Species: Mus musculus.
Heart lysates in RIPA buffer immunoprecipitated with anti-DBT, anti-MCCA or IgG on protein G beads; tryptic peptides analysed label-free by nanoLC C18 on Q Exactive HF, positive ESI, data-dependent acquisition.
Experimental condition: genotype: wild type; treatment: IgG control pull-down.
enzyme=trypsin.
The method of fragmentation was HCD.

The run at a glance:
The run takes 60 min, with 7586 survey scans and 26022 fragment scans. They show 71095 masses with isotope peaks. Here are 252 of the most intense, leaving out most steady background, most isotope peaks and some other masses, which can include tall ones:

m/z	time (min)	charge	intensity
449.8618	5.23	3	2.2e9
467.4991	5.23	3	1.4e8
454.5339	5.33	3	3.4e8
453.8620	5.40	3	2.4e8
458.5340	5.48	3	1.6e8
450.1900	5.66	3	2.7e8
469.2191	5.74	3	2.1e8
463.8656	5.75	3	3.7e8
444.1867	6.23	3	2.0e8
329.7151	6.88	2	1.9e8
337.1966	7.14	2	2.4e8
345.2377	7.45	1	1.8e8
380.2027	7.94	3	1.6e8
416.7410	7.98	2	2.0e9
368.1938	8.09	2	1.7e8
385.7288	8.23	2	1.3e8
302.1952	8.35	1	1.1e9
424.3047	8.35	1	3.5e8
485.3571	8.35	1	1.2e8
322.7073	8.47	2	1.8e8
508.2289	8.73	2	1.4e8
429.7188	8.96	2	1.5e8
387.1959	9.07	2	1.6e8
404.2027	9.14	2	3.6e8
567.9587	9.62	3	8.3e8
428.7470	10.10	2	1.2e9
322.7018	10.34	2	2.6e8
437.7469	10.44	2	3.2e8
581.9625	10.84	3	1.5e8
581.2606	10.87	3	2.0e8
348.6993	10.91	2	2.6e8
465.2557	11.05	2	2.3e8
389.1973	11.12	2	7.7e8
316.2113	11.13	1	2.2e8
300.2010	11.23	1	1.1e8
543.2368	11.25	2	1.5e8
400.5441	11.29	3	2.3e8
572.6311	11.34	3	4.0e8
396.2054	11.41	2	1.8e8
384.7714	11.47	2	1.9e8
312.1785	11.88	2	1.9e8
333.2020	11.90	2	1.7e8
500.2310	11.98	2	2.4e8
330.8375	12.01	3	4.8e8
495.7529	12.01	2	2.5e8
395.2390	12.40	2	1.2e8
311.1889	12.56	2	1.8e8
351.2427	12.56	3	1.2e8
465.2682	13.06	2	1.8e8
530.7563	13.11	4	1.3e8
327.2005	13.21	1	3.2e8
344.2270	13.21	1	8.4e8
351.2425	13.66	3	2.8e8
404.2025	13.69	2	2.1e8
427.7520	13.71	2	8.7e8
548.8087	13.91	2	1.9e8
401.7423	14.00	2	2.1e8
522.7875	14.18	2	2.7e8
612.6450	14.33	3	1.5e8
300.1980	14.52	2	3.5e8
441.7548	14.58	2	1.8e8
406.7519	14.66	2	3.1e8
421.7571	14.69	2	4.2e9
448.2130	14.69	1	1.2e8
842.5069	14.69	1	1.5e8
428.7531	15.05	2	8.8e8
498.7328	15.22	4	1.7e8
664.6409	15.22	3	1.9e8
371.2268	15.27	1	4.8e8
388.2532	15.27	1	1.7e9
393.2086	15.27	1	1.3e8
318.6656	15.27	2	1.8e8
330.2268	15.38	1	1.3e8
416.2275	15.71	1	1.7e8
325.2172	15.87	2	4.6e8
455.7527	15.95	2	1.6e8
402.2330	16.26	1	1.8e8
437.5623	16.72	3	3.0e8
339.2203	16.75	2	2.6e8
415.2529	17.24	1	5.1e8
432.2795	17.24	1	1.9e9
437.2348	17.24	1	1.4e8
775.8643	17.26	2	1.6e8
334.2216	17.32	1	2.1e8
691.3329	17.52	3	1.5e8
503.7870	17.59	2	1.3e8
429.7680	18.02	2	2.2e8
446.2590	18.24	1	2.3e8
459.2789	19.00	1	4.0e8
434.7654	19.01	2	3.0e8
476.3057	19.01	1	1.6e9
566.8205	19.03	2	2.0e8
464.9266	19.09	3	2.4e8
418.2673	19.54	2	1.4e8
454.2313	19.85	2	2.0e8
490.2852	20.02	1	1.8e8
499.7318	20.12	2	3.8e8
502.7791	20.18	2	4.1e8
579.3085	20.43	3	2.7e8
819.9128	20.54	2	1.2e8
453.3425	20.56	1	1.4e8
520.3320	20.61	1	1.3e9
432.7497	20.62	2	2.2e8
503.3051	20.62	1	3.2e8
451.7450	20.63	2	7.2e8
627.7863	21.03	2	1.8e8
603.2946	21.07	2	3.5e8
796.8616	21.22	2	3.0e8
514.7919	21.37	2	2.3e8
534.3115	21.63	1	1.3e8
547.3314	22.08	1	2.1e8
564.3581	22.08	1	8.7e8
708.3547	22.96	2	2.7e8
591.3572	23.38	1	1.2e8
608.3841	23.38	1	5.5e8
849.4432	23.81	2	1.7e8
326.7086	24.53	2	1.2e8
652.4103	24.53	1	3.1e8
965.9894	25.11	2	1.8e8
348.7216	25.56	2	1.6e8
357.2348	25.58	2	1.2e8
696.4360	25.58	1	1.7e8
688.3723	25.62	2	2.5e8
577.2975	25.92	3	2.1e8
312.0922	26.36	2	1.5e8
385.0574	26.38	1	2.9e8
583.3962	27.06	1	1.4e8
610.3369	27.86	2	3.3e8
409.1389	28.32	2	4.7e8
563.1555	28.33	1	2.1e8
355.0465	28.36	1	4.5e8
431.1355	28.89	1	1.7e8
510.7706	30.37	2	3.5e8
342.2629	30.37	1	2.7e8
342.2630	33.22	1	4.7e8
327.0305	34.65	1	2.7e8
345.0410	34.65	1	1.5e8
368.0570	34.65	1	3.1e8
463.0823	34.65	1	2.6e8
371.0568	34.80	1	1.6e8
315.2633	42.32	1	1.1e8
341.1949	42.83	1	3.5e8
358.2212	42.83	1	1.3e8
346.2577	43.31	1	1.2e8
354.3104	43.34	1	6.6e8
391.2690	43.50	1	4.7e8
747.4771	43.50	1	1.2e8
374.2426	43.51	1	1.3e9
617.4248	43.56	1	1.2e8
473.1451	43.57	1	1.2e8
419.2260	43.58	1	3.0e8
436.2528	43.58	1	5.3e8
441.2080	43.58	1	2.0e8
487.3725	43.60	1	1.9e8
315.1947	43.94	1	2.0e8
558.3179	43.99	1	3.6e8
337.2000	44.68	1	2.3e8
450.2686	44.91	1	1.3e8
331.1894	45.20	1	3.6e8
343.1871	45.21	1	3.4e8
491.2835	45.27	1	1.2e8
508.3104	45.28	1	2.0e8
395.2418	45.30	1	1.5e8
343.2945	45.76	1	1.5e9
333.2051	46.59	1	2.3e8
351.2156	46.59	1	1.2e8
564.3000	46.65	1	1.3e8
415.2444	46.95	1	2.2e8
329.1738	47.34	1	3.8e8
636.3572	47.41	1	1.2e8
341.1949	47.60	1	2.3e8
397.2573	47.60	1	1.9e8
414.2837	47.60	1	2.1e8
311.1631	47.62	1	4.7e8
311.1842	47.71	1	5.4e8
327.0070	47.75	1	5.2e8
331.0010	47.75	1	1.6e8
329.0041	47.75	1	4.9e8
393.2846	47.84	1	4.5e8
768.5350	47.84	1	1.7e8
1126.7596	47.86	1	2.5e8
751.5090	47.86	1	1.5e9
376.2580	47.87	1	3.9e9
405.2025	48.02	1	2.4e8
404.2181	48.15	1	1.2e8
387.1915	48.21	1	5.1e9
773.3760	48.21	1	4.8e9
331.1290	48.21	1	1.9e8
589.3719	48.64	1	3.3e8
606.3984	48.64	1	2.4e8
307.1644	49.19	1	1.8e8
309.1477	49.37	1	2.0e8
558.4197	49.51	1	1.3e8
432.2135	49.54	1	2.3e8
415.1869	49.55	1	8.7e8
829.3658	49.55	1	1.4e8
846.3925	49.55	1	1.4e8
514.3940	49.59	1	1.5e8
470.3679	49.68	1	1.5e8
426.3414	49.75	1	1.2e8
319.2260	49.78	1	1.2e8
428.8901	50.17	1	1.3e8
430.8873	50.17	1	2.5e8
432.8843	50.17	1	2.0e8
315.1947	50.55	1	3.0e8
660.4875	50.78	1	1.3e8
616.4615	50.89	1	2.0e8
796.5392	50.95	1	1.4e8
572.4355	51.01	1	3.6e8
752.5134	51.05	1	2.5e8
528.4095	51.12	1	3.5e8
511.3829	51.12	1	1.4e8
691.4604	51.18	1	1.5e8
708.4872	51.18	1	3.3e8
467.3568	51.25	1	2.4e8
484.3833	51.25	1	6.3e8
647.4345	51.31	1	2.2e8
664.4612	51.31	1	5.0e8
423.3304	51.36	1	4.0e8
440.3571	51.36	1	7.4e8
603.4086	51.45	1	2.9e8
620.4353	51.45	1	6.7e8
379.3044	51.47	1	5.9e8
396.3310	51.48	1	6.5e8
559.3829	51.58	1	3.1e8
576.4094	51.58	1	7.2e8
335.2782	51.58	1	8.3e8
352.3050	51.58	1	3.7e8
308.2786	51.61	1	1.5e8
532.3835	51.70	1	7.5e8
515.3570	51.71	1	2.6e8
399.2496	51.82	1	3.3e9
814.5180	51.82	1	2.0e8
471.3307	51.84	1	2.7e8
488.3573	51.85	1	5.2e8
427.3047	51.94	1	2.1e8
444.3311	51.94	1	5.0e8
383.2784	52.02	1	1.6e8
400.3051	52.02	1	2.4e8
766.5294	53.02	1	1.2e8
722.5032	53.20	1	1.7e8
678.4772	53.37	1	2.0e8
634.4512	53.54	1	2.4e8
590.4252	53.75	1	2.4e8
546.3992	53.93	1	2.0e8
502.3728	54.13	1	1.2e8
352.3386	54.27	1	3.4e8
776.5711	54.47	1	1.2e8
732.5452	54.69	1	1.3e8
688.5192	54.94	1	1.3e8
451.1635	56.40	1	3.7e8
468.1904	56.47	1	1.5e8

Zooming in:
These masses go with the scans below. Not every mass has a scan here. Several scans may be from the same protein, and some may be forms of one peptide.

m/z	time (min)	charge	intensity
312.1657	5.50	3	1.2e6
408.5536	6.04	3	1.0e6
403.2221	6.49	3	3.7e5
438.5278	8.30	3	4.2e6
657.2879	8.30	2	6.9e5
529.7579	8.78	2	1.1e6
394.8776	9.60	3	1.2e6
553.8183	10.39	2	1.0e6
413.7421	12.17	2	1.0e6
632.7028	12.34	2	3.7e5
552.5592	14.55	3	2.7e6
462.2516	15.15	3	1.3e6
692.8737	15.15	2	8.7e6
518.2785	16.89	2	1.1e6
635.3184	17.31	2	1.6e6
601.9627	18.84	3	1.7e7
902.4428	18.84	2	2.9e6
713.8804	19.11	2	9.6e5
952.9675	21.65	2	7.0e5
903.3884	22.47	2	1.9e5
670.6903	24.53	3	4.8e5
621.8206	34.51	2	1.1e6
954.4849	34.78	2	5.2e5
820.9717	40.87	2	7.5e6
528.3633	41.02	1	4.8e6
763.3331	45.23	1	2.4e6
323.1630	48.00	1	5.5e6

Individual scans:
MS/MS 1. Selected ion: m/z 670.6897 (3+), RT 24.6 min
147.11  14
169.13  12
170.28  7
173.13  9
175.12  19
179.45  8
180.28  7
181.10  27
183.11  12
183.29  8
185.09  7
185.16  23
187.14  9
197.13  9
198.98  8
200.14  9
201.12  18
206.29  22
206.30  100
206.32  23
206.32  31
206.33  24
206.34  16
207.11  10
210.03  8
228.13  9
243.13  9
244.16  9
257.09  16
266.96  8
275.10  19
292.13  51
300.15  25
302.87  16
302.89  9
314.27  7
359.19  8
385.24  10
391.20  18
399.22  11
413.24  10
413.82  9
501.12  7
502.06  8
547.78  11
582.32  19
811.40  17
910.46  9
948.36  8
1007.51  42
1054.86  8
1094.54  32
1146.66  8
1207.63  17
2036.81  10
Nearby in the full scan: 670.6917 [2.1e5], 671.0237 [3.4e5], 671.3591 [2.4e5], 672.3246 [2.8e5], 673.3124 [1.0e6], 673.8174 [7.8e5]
ID: YQVIEGIISPVNDSYGKK
Probability: 0.99
Explained peaks: 147.11 is y1, 582.32 is y5, 811.40 is y7, 910.46 is y8, 1007.51 is y9, 1094.54 is y10, 547.78 is y10^2+, 1207.63 is y11, 292.13 is b2, 391.20 is b3, 275.10 is b2-17, 300.15 is internal IEG, 399.22 is internal VIEG, 413.24 is internal IEGI

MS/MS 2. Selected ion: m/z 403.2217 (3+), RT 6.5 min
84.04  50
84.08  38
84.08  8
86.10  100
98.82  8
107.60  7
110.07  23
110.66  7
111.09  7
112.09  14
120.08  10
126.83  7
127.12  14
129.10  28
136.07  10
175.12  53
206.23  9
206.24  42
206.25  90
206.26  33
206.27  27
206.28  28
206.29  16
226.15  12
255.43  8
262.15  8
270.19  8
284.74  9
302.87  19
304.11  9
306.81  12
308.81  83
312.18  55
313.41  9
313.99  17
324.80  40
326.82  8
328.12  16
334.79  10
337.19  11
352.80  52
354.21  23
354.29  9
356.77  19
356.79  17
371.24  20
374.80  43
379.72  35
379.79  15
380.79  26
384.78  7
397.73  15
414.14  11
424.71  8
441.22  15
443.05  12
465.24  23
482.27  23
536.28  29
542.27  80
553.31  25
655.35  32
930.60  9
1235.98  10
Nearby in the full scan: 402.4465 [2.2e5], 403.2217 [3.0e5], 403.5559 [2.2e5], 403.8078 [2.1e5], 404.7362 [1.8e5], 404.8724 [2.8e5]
ID: [+26.0157]-KAQQAITEHR
Probability: 0.30
Explained peaks: 175.12 is y1, 312.18 is y2, 441.22 is y3, 542.27 is y4, 655.35 is y5, 226.15 is b2, 354.21 is b3, 482.27 is b4, 553.31 is b5, 337.19 is b3-17, 465.24 is b4-17, 536.28 is b5-17, 127.12 is a1, 84.04 is immonium E-18, 84.08 is immonium K-17, 86.10 is immonium L/I, 110.07 is immonium H, 112.09 is immonium R-17

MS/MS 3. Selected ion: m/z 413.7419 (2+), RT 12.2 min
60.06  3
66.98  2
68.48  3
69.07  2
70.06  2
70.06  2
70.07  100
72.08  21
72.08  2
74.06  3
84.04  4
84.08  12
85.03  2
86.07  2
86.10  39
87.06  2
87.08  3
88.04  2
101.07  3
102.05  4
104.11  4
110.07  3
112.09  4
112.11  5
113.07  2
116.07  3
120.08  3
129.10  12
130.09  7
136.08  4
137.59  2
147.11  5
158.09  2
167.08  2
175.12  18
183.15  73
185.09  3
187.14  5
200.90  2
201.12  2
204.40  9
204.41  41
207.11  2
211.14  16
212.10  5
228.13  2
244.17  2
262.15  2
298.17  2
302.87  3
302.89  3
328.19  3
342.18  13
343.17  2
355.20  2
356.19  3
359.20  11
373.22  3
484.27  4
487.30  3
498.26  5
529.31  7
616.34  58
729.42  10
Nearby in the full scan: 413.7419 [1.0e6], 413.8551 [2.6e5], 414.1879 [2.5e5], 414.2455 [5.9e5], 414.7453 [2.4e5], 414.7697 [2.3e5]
ID: [+26.0157]-TGIGLPSR
Probability: 0.70
Explained peaks: 175.12 is y1, 262.15 is y2, 359.20 is y3, 529.31 is y5, 185.09 is b2, 298.17 is b3, 355.20 is b4, 158.09 is y1-17, 342.18 is y3-17, 228.13 is y4-17^2+, 167.08 is b2-18, 70.07 is immonium P, 74.06 is immonium T, 86.10 is immonium L/I, 112.09 is immonium R-17

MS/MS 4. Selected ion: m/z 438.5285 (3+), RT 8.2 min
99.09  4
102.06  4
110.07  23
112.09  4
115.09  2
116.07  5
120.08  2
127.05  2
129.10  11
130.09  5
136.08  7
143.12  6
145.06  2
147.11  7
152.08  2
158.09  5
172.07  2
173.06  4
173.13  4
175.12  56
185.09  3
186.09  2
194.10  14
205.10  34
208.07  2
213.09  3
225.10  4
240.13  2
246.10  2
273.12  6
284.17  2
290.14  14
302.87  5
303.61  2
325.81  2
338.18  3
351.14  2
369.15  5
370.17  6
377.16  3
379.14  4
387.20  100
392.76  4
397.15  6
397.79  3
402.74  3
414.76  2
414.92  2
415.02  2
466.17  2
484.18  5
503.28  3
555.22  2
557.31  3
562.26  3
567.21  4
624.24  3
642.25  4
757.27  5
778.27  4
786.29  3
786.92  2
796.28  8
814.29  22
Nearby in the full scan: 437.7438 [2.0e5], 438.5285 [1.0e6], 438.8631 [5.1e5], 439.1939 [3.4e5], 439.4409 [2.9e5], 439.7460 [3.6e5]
ID: DGSHSTGDGIPDR
Probability: 0.99
Explained peaks: 175.12 is y1, 290.14 is y2, 387.20 is y3, 194.10 is y3^2+, 557.31 is y5, 173.06 is b2, 397.15 is b4, 484.18 is b5, 642.25 is b7, 757.27 is b8, 379.14 is b8^2+, 814.29 is b9, 158.09 is y1-17, 273.12 is y2-17, 370.17 is y3-17, 562.26 is y11-18^2+, 466.17 is b5-18, 567.21 is b6-18, 624.24 is b7-18, 796.28 is b9-18, 145.06 is a2, 369.15 is a4, 786.29 is a9, 185.09 is internal PD-28, 213.09 is internal PD, 225.10 is internal SH, 110.07 is immonium H, 112.09 is immonium R-17

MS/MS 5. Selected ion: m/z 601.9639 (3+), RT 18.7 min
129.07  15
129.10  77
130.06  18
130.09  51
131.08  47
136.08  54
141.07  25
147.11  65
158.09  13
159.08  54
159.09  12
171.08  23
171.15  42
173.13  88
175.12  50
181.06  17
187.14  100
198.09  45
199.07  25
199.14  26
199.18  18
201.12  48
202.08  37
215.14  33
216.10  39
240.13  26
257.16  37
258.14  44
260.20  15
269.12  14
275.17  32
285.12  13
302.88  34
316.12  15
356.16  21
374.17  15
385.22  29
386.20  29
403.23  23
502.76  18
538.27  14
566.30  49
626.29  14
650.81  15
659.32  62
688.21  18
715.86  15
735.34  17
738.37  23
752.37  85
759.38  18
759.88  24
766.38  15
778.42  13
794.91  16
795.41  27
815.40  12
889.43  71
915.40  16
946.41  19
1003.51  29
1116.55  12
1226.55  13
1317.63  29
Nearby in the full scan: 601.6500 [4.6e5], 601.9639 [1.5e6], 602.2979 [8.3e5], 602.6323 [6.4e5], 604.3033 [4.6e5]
ID: ASQSISNNLHWYQQK
Probability: 0.99
Explained peaks: 147.11 is y1, 275.17 is y2, 403.23 is y3, 752.37 is y5, 889.43 is y6, 1116.55 is y8, 1317.63 is y10, 659.32 is y10^2+, 715.86 is y11^2+, 759.38 is y12^2+, 159.08 is b2, 374.17 is b4, 129.10 is y1-18, 130.09 is y1-17, 257.16 is y2-18, 258.14 is y2-17, 385.22 is y3-18, 386.20 is y3-17, 735.34 is y5-17, 650.81 is y10-17^2+, 141.07 is b2-18, 269.12 is b3-18, 356.16 is b4-18, 131.08 is a2, 173.13 is internal SI-28, 198.09 is internal SQ-18, 201.12 is internal SI, 202.08 is internal SN, 216.10 is internal SQ, 316.12 is internal SNN, 136.08 is immonium Y, 159.09 is immonium W, 759.88 is y12^2+ iso1

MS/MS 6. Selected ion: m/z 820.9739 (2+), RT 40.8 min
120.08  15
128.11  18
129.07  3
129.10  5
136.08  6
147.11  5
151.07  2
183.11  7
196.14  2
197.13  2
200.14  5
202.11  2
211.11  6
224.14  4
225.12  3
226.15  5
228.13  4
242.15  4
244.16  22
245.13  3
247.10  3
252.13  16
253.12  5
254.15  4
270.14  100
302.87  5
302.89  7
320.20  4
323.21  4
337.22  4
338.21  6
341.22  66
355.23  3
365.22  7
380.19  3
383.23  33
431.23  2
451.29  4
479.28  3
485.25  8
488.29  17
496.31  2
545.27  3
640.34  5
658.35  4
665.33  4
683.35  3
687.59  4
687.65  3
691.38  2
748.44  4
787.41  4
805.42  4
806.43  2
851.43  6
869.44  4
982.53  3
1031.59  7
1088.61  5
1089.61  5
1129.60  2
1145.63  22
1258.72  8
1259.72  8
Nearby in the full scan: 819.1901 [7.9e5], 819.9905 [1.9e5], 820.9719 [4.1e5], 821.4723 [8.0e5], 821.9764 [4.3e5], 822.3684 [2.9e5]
ID: APTLLGGPSVFIFPPK
Probability: 0.75
Explained peaks: 147.11 is y1, 244.16 is y2, 341.22 is y3, 488.29 is y4, 748.44 is y6, 1031.59 is y9, 1088.61 is y10, 1145.63 is y11, 1258.72 is y12, 270.14 is b3, 383.23 is b4, 496.31 is b5, 129.10 is y1-18, 226.15 is y2-18, 323.21 is y3-18, 252.13 is b3-18, 365.22 is b4-18, 242.15 is a3, 355.23 is a4, 228.13 is internal LGG, 245.13 is internal FP, 431.23 is internal PSVF, 691.38 is internal PSVFIF, 120.08 is immonium F, 1089.61 is y10 iso1, 1259.72 is y12 iso1

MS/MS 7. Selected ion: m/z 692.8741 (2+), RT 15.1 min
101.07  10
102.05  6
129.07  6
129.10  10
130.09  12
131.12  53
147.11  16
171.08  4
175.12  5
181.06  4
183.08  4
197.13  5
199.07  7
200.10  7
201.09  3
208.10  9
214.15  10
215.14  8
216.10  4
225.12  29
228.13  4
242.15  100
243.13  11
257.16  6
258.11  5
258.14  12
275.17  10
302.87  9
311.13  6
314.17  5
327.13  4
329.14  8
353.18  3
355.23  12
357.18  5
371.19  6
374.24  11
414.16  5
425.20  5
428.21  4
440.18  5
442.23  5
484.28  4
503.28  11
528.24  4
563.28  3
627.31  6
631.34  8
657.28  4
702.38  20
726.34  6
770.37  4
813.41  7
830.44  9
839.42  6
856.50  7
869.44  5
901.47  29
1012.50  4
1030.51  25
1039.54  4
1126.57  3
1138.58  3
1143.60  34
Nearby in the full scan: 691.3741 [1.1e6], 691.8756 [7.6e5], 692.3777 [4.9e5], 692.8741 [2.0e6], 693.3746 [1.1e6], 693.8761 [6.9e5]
ID: LQLEAQAQEVQK
Probability: 0.99
Explained peaks: 147.11 is y1, 275.17 is y2, 374.24 is y3, 503.28 is y4, 631.34 is y5, 702.38 is y6, 830.44 is y7, 901.47 is y8, 1030.51 is y9, 1143.60 is y10, 242.15 is b2, 355.23 is b3, 484.28 is b4, 129.10 is y1-18, 130.09 is y1-17, 257.16 is y2-18, 258.14 is y2-17, 813.41 is y7-17, 1012.50 is y9-18, 1126.57 is y10-17, 225.12 is b2-17, 214.15 is a2, 183.08 is internal EA-18, 200.10 is internal AQ, 201.09 is internal EA, 215.14 is internal LE-28, 228.13 is internal VQ, 243.13 is internal LE, 258.11 is internal QE, 311.13 is internal EAQ-18, 314.17 is internal LEA, 329.14 is internal EAQ, 353.18 is internal QLE-18, 357.18 is internal QEV, 371.19 is internal QLE, 428.21 is internal AQEV, 442.23 is internal QLEA, 101.07 is immonium Q, 102.05 is immonium E

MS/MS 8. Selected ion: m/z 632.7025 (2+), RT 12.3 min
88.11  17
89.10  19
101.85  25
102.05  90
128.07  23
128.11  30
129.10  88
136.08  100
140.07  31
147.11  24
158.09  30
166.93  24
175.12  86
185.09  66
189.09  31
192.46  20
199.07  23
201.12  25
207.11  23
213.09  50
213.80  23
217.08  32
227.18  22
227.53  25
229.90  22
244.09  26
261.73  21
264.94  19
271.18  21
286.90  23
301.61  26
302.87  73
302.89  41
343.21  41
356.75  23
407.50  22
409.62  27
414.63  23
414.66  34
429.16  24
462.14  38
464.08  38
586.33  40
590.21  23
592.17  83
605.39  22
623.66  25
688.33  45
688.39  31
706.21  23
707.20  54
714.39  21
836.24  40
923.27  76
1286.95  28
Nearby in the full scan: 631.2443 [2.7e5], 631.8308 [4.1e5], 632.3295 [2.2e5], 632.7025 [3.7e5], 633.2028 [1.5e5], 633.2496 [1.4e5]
ID: no peptide assigned

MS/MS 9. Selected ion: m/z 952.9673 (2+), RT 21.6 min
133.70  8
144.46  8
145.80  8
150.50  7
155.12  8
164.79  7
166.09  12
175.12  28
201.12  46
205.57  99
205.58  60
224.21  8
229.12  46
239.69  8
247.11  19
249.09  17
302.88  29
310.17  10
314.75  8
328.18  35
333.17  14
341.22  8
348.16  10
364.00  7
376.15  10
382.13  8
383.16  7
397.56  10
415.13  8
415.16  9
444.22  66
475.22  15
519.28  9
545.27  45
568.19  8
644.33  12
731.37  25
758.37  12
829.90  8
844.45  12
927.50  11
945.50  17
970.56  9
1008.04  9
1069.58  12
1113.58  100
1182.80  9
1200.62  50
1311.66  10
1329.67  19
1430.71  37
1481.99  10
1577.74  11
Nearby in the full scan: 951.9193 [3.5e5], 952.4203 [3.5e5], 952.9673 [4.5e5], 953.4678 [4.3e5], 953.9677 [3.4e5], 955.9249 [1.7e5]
ID: DIVM[+15.9949]TQ[+0.9840]SPATLSVTPGDR
Probability: 0.99
Explained peaks: 175.12 is y1, 444.22 is y4, 545.27 is y5, 644.33 is y6, 731.37 is y7, 844.45 is y8, 945.50 is y9, 1113.58 is y11, 1200.62 is y12, 1329.67 is y13, 1430.71 is y14, 1577.74 is y15, 229.12 is b2, 328.18 is b3, 475.22 is b4, 1311.66 is y13-18, 829.90 is y16-18^2+, 310.17 is b3-18, 201.12 is a2, 247.11 is internal VM[+15.9949], 249.09 is internal M[+15.9949]T, 348.16 is internal VM[+15.9949]T

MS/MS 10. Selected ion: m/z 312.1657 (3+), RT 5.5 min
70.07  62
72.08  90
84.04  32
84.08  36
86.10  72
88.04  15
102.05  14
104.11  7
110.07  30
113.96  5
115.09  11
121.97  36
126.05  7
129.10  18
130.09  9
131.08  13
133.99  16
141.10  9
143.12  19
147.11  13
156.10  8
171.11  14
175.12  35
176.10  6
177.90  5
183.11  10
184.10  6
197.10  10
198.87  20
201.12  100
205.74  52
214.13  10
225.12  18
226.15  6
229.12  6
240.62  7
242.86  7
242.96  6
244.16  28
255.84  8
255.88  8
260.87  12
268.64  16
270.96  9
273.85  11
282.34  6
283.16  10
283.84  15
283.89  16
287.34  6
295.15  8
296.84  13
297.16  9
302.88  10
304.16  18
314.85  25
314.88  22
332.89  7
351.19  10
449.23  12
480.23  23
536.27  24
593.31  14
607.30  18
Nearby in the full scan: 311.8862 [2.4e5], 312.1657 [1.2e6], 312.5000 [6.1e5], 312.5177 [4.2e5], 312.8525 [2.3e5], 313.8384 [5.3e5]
ID: DLVASHHR
Probability: 0.98
Explained peaks: 175.12 is y1, 449.23 is y3, 225.12 is y3^2+, 536.27 is y4, 268.64 is y4^2+, 607.30 is y5, 304.16 is y5^2+, 229.12 is b2, 295.15 is y2-17, 88.04 is a1, 201.12 is a2, 72.08 is immonium V, 86.10 is immonium L/I, 110.07 is immonium H

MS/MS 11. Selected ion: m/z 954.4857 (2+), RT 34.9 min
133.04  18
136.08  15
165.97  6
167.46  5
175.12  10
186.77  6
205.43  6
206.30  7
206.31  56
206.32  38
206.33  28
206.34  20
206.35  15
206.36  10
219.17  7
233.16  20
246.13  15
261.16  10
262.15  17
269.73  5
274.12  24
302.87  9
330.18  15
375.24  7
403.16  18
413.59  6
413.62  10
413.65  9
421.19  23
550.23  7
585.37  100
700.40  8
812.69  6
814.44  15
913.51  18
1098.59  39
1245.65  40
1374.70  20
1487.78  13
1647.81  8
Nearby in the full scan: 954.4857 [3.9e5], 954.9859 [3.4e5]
ID: FLC[+57.0215]LEFGQVNDPLISR
Probability: 0.99
Explained peaks: 175.12 is y1, 262.15 is y2, 375.24 is y3, 585.37 is y5, 700.40 is y6, 814.44 is y7, 913.51 is y8, 1098.59 is y10, 1245.65 is y11, 1374.70 is y12, 1487.78 is y13, 1647.81 is y14, 261.16 is b2, 421.19 is b3, 233.16 is a2, 246.13 is internal LC[+57.0215]-28, 274.12 is internal LC[+57.0215], 403.16 is internal C[+57.0215]LE, 550.23 is internal C[+57.0215]LEF, 133.04 is immonium C(cam)

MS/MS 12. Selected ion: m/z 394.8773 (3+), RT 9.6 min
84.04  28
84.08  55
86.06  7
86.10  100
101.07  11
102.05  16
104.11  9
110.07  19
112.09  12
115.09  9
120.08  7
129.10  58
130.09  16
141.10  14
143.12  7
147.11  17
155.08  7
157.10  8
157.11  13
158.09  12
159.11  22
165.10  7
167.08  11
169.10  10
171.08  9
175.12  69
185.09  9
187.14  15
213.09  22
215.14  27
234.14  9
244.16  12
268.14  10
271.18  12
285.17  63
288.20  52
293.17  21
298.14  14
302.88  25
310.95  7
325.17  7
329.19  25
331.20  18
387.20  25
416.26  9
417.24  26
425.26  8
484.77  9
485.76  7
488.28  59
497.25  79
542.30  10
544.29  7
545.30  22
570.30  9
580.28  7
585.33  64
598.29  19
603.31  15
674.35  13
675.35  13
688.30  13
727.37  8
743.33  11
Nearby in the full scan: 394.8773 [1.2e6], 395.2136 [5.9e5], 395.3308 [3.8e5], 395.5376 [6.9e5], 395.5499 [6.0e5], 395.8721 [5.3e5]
ID: RQPDTPAELR
Probability: 0.99
Explained peaks: 175.12 is y1, 288.20 is y2, 417.24 is y3, 488.28 is y4, 585.33 is y5, 293.17 is y5^2+, 285.17 is b2, 497.25 is b4, 598.29 is b5, 157.11 is y1-18, 158.09 is y1-17, 271.18 is y2-17, 268.14 is b2-17, 580.28 is b5-18, 570.30 is a5, 141.10 is internal PA-28, 169.10 is internal PA, 185.09 is internal PD-28, 213.09 is internal PD, 298.14 is internal PAE, 84.04 is immonium E-18, 86.10 is immonium L/I, 101.07 is immonium Q, 102.05 is immonium E, 112.09 is immonium R-17

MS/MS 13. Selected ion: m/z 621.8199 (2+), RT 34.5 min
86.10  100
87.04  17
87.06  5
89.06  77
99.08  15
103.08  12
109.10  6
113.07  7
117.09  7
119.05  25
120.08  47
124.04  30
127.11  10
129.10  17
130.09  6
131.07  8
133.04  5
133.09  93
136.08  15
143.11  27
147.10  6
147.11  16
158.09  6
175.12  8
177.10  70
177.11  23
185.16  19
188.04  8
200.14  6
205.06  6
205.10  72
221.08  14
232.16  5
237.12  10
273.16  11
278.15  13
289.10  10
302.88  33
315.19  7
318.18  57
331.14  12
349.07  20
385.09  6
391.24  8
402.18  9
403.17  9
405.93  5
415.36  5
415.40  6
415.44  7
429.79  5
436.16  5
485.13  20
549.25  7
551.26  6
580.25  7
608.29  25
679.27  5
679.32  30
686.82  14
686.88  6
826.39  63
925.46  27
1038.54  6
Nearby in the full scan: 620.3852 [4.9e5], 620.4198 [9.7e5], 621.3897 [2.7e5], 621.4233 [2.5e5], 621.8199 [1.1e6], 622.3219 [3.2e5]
ID: GFLVFAGC[+57.0215]LMK
Probability: 0.99
Explained peaks: 147.11 is y1, 278.15 is y2, 391.24 is y3, 551.26 is y4, 608.29 is y5, 679.32 is y6, 826.39 is y7, 925.46 is y8, 1038.54 is y9, 205.10 is b2, 318.18 is b3, 129.10 is y1-18, 130.09 is y1-17, 177.10 is a2, 289.10 is internal AGC[+57.0215], 331.14 is internal GC[+57.0215]L, 402.18 is internal AGC[+57.0215]L, 436.16 is internal FAGC[+57.0215], 86.10 is immonium L/I, 120.08 is immonium F, 133.04 is immonium C(cam)

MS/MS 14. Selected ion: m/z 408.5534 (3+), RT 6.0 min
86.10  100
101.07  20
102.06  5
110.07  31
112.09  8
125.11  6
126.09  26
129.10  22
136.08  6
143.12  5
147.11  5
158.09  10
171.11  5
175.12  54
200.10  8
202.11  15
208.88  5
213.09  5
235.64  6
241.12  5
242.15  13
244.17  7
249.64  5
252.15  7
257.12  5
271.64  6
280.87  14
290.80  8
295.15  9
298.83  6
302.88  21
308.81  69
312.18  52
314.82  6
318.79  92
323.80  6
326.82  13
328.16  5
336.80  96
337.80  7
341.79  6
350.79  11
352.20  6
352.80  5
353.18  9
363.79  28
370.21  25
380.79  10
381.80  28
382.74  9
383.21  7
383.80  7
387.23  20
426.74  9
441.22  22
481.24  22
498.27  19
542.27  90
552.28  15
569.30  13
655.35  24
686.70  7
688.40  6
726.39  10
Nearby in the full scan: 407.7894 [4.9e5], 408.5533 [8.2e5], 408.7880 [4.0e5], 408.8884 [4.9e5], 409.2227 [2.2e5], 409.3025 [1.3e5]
ID: [+42.0106]-KAQQAITEHR
Probability: 0.90
Explained peaks: 175.12 is y1, 312.18 is y2, 441.22 is y3, 542.27 is y4, 271.64 is y4^2+, 655.35 is y5, 726.39 is y6, 171.11 is b1, 242.15 is b2, 370.21 is b3, 498.27 is b4, 249.64 is b4^2+, 569.30 is b5, 158.09 is y1-17, 295.15 is y2-17, 352.20 is b3-18, 353.18 is b3-17, 481.24 is b4-17, 241.12 is b4-17^2+, 552.28 is b5-17, 383.21 is b7-18^2+, 143.12 is a1, 200.10 is internal AQ, 257.12 is internal QQ, 328.16 is internal AQQ, 86.10 is immonium L/I, 101.07 is immonium Q, 102.06 is immonium E, 110.07 is immonium H, 112.09 is immonium R-17

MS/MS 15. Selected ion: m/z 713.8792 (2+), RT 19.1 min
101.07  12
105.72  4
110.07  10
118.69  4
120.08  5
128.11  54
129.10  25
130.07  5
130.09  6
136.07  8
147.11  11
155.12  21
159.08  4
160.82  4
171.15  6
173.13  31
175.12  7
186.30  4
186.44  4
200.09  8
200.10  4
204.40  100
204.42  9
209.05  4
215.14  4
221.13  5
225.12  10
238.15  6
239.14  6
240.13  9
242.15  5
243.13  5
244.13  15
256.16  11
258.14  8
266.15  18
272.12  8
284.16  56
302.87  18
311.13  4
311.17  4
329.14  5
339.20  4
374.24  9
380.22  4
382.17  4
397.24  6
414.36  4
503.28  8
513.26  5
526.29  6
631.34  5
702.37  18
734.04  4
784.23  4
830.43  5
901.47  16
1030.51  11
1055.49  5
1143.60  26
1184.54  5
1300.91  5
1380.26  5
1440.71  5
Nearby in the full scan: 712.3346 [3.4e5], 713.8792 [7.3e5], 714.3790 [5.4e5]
Relative to scan 7, this peptide measures about 42.01 Da heavier. Recurring here: scan 7's y3, y4, y5, y6, y7, y8, y9 and y10. Shifted by that mass: that scan's b2 to 284.16, b3 to 397.24, b4 to 526.29.
ID: [+42.0106]-LQLEAQAQEVQK
Probability: 0.80
Explained peaks: 147.11 is y1, 374.24 is y3, 503.28 is y4, 631.34 is y5, 702.37 is y6, 830.43 is y7, 901.47 is y8, 1030.51 is y9, 1143.60 is y10, 284.16 is b2, 397.24 is b3, 526.29 is b4, 129.10 is y1-18, 130.09 is y1-17, 258.14 is y2-17, 266.15 is b2-18, 380.22 is b3-17, 128.11 is a1, 256.16 is a2, 311.13 is internal EAQ-18, 329.14 is internal EAQ, 101.07 is immonium Q

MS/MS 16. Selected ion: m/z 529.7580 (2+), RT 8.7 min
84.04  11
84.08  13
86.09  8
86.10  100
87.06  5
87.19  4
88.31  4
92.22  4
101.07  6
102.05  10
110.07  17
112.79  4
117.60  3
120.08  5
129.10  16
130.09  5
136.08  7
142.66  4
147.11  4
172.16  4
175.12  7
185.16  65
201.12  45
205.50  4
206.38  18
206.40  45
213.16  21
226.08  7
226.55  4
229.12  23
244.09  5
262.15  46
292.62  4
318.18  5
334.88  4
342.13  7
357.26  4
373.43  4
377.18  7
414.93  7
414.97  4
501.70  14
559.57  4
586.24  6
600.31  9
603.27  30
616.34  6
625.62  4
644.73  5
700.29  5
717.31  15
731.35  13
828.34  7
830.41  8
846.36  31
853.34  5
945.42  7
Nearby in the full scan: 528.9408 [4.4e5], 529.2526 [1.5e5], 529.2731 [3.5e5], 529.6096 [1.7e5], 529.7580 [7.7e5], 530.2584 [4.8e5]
ID: IVENPEDSR
Probability: 0.99
Explained peaks: 175.12 is y1, 262.15 is y2, 377.18 is y3, 603.27 is y5, 717.31 is y6, 846.36 is y7, 945.42 is y8, 213.16 is b2, 586.24 is y5-17, 700.29 is y6-17, 828.34 is y7-18, 185.16 is a2, 201.12 is internal VE-28, 226.08 is internal EN-18, 229.12 is internal VE, 244.09 is internal EN, 342.13 is internal PED, 84.04 is immonium E-18, 86.10 is immonium L/I, 87.06 is immonium N, 102.05 is immonium E

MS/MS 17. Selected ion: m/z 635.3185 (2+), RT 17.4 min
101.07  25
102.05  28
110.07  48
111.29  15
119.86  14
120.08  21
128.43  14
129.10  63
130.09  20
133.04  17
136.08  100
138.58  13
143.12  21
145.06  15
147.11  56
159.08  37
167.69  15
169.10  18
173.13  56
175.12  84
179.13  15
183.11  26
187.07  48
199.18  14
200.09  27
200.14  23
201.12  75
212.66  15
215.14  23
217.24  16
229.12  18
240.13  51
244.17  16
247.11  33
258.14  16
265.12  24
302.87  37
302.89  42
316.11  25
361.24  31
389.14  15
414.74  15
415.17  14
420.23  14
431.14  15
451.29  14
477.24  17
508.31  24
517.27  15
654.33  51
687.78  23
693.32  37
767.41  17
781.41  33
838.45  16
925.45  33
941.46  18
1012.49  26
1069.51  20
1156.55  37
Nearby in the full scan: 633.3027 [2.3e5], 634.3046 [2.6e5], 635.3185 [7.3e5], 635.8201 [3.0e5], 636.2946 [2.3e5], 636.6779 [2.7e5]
ID: ISGSTPC[+71.0371]PPPSR
Probability: 0.35
Lower-ranked matches: LSC[+57.0215]AASGITFSR, 0.20
More than one sequence is compatible with the scan.
Explained peaks (best match): 175.12 is y1, 925.45 is y8, 1012.49 is y9, 1069.51 is y10, 1156.55 is y11, 201.12 is b2, 258.14 is b3, 183.11 is b2-18, 240.13 is b3-18, 173.13 is a2

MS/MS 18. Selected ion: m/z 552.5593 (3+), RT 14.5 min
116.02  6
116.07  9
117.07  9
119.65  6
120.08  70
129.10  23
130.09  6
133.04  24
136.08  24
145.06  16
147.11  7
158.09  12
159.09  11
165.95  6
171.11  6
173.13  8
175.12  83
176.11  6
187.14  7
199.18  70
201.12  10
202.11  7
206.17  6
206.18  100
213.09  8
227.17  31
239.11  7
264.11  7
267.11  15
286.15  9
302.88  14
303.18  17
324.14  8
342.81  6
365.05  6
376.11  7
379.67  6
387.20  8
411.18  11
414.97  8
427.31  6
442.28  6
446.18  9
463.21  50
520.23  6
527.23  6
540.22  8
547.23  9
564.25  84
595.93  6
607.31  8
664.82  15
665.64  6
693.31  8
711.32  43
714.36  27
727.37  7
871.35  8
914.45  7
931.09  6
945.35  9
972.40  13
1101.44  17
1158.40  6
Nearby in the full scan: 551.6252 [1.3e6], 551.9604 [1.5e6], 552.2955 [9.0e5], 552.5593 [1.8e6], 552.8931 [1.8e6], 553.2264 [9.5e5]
ID: GSSWHETC[+57.0215]FTC[+57.0215]QR
Probability: 0.99
Explained peaks: 175.12 is y1, 303.18 is y2, 463.21 is y3, 564.25 is y4, 711.32 is y5, 871.35 is y6, 972.40 is y7, 1101.44 is y8, 145.06 is b2, 945.35 is b8, 158.09 is y1-17, 286.15 is y2-17, 446.18 is y3-17, 547.23 is y4-17, 693.31 is y5-18, 117.07 is a2, 239.11 is internal HE-28, 267.11 is internal HE, 324.14 is internal WH, 411.18 is internal SWH, 540.22 is internal SWHE, 120.08 is immonium F, 133.04 is immonium C(cam), 159.09 is immonium W

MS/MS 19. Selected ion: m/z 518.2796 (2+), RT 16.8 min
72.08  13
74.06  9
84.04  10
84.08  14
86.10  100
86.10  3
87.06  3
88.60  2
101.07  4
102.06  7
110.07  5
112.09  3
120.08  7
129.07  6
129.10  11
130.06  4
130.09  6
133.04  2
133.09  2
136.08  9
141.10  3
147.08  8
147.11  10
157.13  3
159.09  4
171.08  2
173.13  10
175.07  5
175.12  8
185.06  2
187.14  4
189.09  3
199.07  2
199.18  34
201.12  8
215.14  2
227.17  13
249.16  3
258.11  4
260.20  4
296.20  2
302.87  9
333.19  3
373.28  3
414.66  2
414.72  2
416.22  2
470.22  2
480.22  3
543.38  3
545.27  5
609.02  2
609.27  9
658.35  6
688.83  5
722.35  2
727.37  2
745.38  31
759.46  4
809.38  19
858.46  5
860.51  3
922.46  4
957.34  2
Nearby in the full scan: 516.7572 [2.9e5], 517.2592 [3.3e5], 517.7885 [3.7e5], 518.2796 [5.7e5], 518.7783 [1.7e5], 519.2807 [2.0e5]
ID: ILSLEM[+15.9949]ASR
Probability: 0.99
Explained peaks: 175.12 is y1, 333.19 is y3, 480.22 is y4, 609.27 is y5, 722.35 is y6, 809.38 is y7, 922.46 is y8, 227.17 is b2, 416.22 is y4-64, 545.27 is y5-64, 658.35 is y6-64, 745.38 is y7-64, 858.46 is y8-64, 296.20 is b3-18, 199.18 is a2, 173.13 is internal LS-28, 201.12 is internal LS, 84.04 is immonium E-18, 86.10 is immonium L/I, 102.06 is immonium E, 112.09 is immonium R-17
Looks chimeric with: SSTSEGLLLK, charge 2, m/z 517.79; its peaks: 147.11 is y1, 175.07 is b2, 260.20 is y2, 373.28 is y3, 543.38 is y5, 759.46 is y7, 860.51 is y8

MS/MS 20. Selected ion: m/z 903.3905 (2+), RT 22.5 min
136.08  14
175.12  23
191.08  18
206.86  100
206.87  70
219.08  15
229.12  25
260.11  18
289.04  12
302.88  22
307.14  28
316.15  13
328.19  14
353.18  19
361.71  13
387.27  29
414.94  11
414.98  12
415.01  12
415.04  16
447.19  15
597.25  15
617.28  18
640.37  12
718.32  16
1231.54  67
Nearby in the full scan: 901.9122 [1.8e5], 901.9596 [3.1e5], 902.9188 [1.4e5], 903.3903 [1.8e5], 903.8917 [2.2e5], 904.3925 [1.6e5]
ID: IN[+0.9840]SMQPEDTATYFC[+57.0215]K
Probability: 0.98
Explained peaks: 307.14 is y2, 617.28 is y4, 718.32 is y5, 1231.54 is y10, 229.12 is b2, 316.15 is b3, 447.19 is b4, 136.08 is immonium Y

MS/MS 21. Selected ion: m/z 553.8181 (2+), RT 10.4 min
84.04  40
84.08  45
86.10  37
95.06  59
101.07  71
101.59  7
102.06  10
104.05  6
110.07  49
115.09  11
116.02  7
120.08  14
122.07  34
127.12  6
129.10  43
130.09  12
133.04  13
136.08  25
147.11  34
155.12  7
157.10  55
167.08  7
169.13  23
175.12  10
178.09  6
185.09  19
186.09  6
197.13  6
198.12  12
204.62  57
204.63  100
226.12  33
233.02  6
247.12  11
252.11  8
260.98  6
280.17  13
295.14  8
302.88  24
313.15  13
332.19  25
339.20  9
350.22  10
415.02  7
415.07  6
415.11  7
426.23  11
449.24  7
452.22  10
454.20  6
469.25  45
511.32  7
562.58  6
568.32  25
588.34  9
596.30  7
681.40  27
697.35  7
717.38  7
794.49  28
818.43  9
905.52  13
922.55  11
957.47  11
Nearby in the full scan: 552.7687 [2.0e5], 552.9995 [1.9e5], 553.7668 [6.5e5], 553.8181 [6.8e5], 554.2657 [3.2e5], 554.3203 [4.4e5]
ID: SPQLLVHNAK
Probability: 0.75
Explained peaks: 147.11 is y1, 332.19 is y3, 469.25 is y4, 568.32 is y5, 681.40 is y6, 794.49 is y7, 922.55 is y8, 185.09 is b2, 313.15 is b3, 426.23 is b4, 129.10 is y1-18, 130.09 is y1-17, 452.22 is y4-17, 905.52 is y8-17, 167.08 is b2-18, 295.14 is b3-18, 157.10 is a2, 339.20 is internal PQL, 350.22 is internal LVH, 84.04 is immonium Q-17, 84.08 is immonium K-17, 86.10 is immonium L/I, 101.07 is immonium Q, 110.07 is immonium H

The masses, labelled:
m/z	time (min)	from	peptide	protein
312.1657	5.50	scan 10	DLVASHHR	Nmnat3
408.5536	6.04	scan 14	[+42.0106]-KAQQAITEHR	Mrps26
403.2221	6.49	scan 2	[+26.0157]-KAQQAITEHR (only a guess)	Mrps26, if the peptide is right
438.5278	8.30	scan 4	DGSHSTGDGIPDR	Iglv3
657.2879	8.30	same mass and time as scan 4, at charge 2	DGSHSTGDGIPDR	Iglv3
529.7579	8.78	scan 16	IVENPEDSR	Mrps15
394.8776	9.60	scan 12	RQPDTPAELR	Gstz1
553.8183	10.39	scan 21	SPQLLVHNAK (uncertain)	-
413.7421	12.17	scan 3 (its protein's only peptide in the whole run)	[+26.0157]-TGIGLPSR (uncertain)	Myom1, if the peptide is right (rests on one peptide)
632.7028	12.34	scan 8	unlabelled	-
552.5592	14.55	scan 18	GSSWHETC[+57.0215]FTC[+57.0215]QR	Fhl2
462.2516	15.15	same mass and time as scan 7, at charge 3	LQLEAQAQEVQK	Mrps26
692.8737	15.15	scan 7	LQLEAQAQEVQK	Mrps26
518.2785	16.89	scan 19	ILSLEM[+15.9949]ASR	Mrps15
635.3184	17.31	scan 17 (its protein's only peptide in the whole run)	ISGSTPC[+71.0371]PPPSR (only a guess)	Xirp1, if the peptide is right (rests on one peptide)
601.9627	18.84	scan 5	ASQSISNNLHWYQQK	Igkv5-43
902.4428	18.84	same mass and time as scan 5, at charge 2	ASQSISNNLHWYQQK	Igkv5-43
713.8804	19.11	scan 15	[+42.0106]-LQLEAQAQEVQK (uncertain)	Mrps26, if the peptide is right
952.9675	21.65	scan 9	DIVM[+15.9949]TQ[+0.9840]SPATLSVTPGDR	B2 12-1 anti-human butyrylcholinesterase (BChE) light chain variable region (A0A0M4KPD8)
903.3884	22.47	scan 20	IN[+0.9840]SMQPEDTATYFC[+57.0215]K	Igkv12-38
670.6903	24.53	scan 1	YQVIEGIISPVNDSYGKK	Nmnat3
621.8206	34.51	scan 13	GFLVFAGC[+57.0215]LMK	Bdh1
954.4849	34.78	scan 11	FLC[+57.0215]LEFGQVNDPLISR	Coq5
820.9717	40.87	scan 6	APTLLGGPSVFIFPPK (uncertain)	-
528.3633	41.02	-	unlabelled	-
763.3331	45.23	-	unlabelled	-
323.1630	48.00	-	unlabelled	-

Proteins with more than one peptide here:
- Scans 1 and 10: 2 peptides of Nicotinamide/nicotinic acid mononucleotide adenylyltransferase 3 (Nmnat3, Q99JR6). These scans cover residues 39-64 of its 245 residues.
- Scans 7 and 14: 2 peptides of Small ribosomal subunit protein mS26 (Mrps26, Q80ZS3). These scans cover residues 94-103 and 124-135 of its 200 residues. Scans 2 and 15 may belong here too.
- Scans 16 and 19: 2 peptides of Small ribosomal subunit protein uS15m (Mrps15, Q9DC71). These scans cover residues 93-101 and 116-124 of its 258 residues.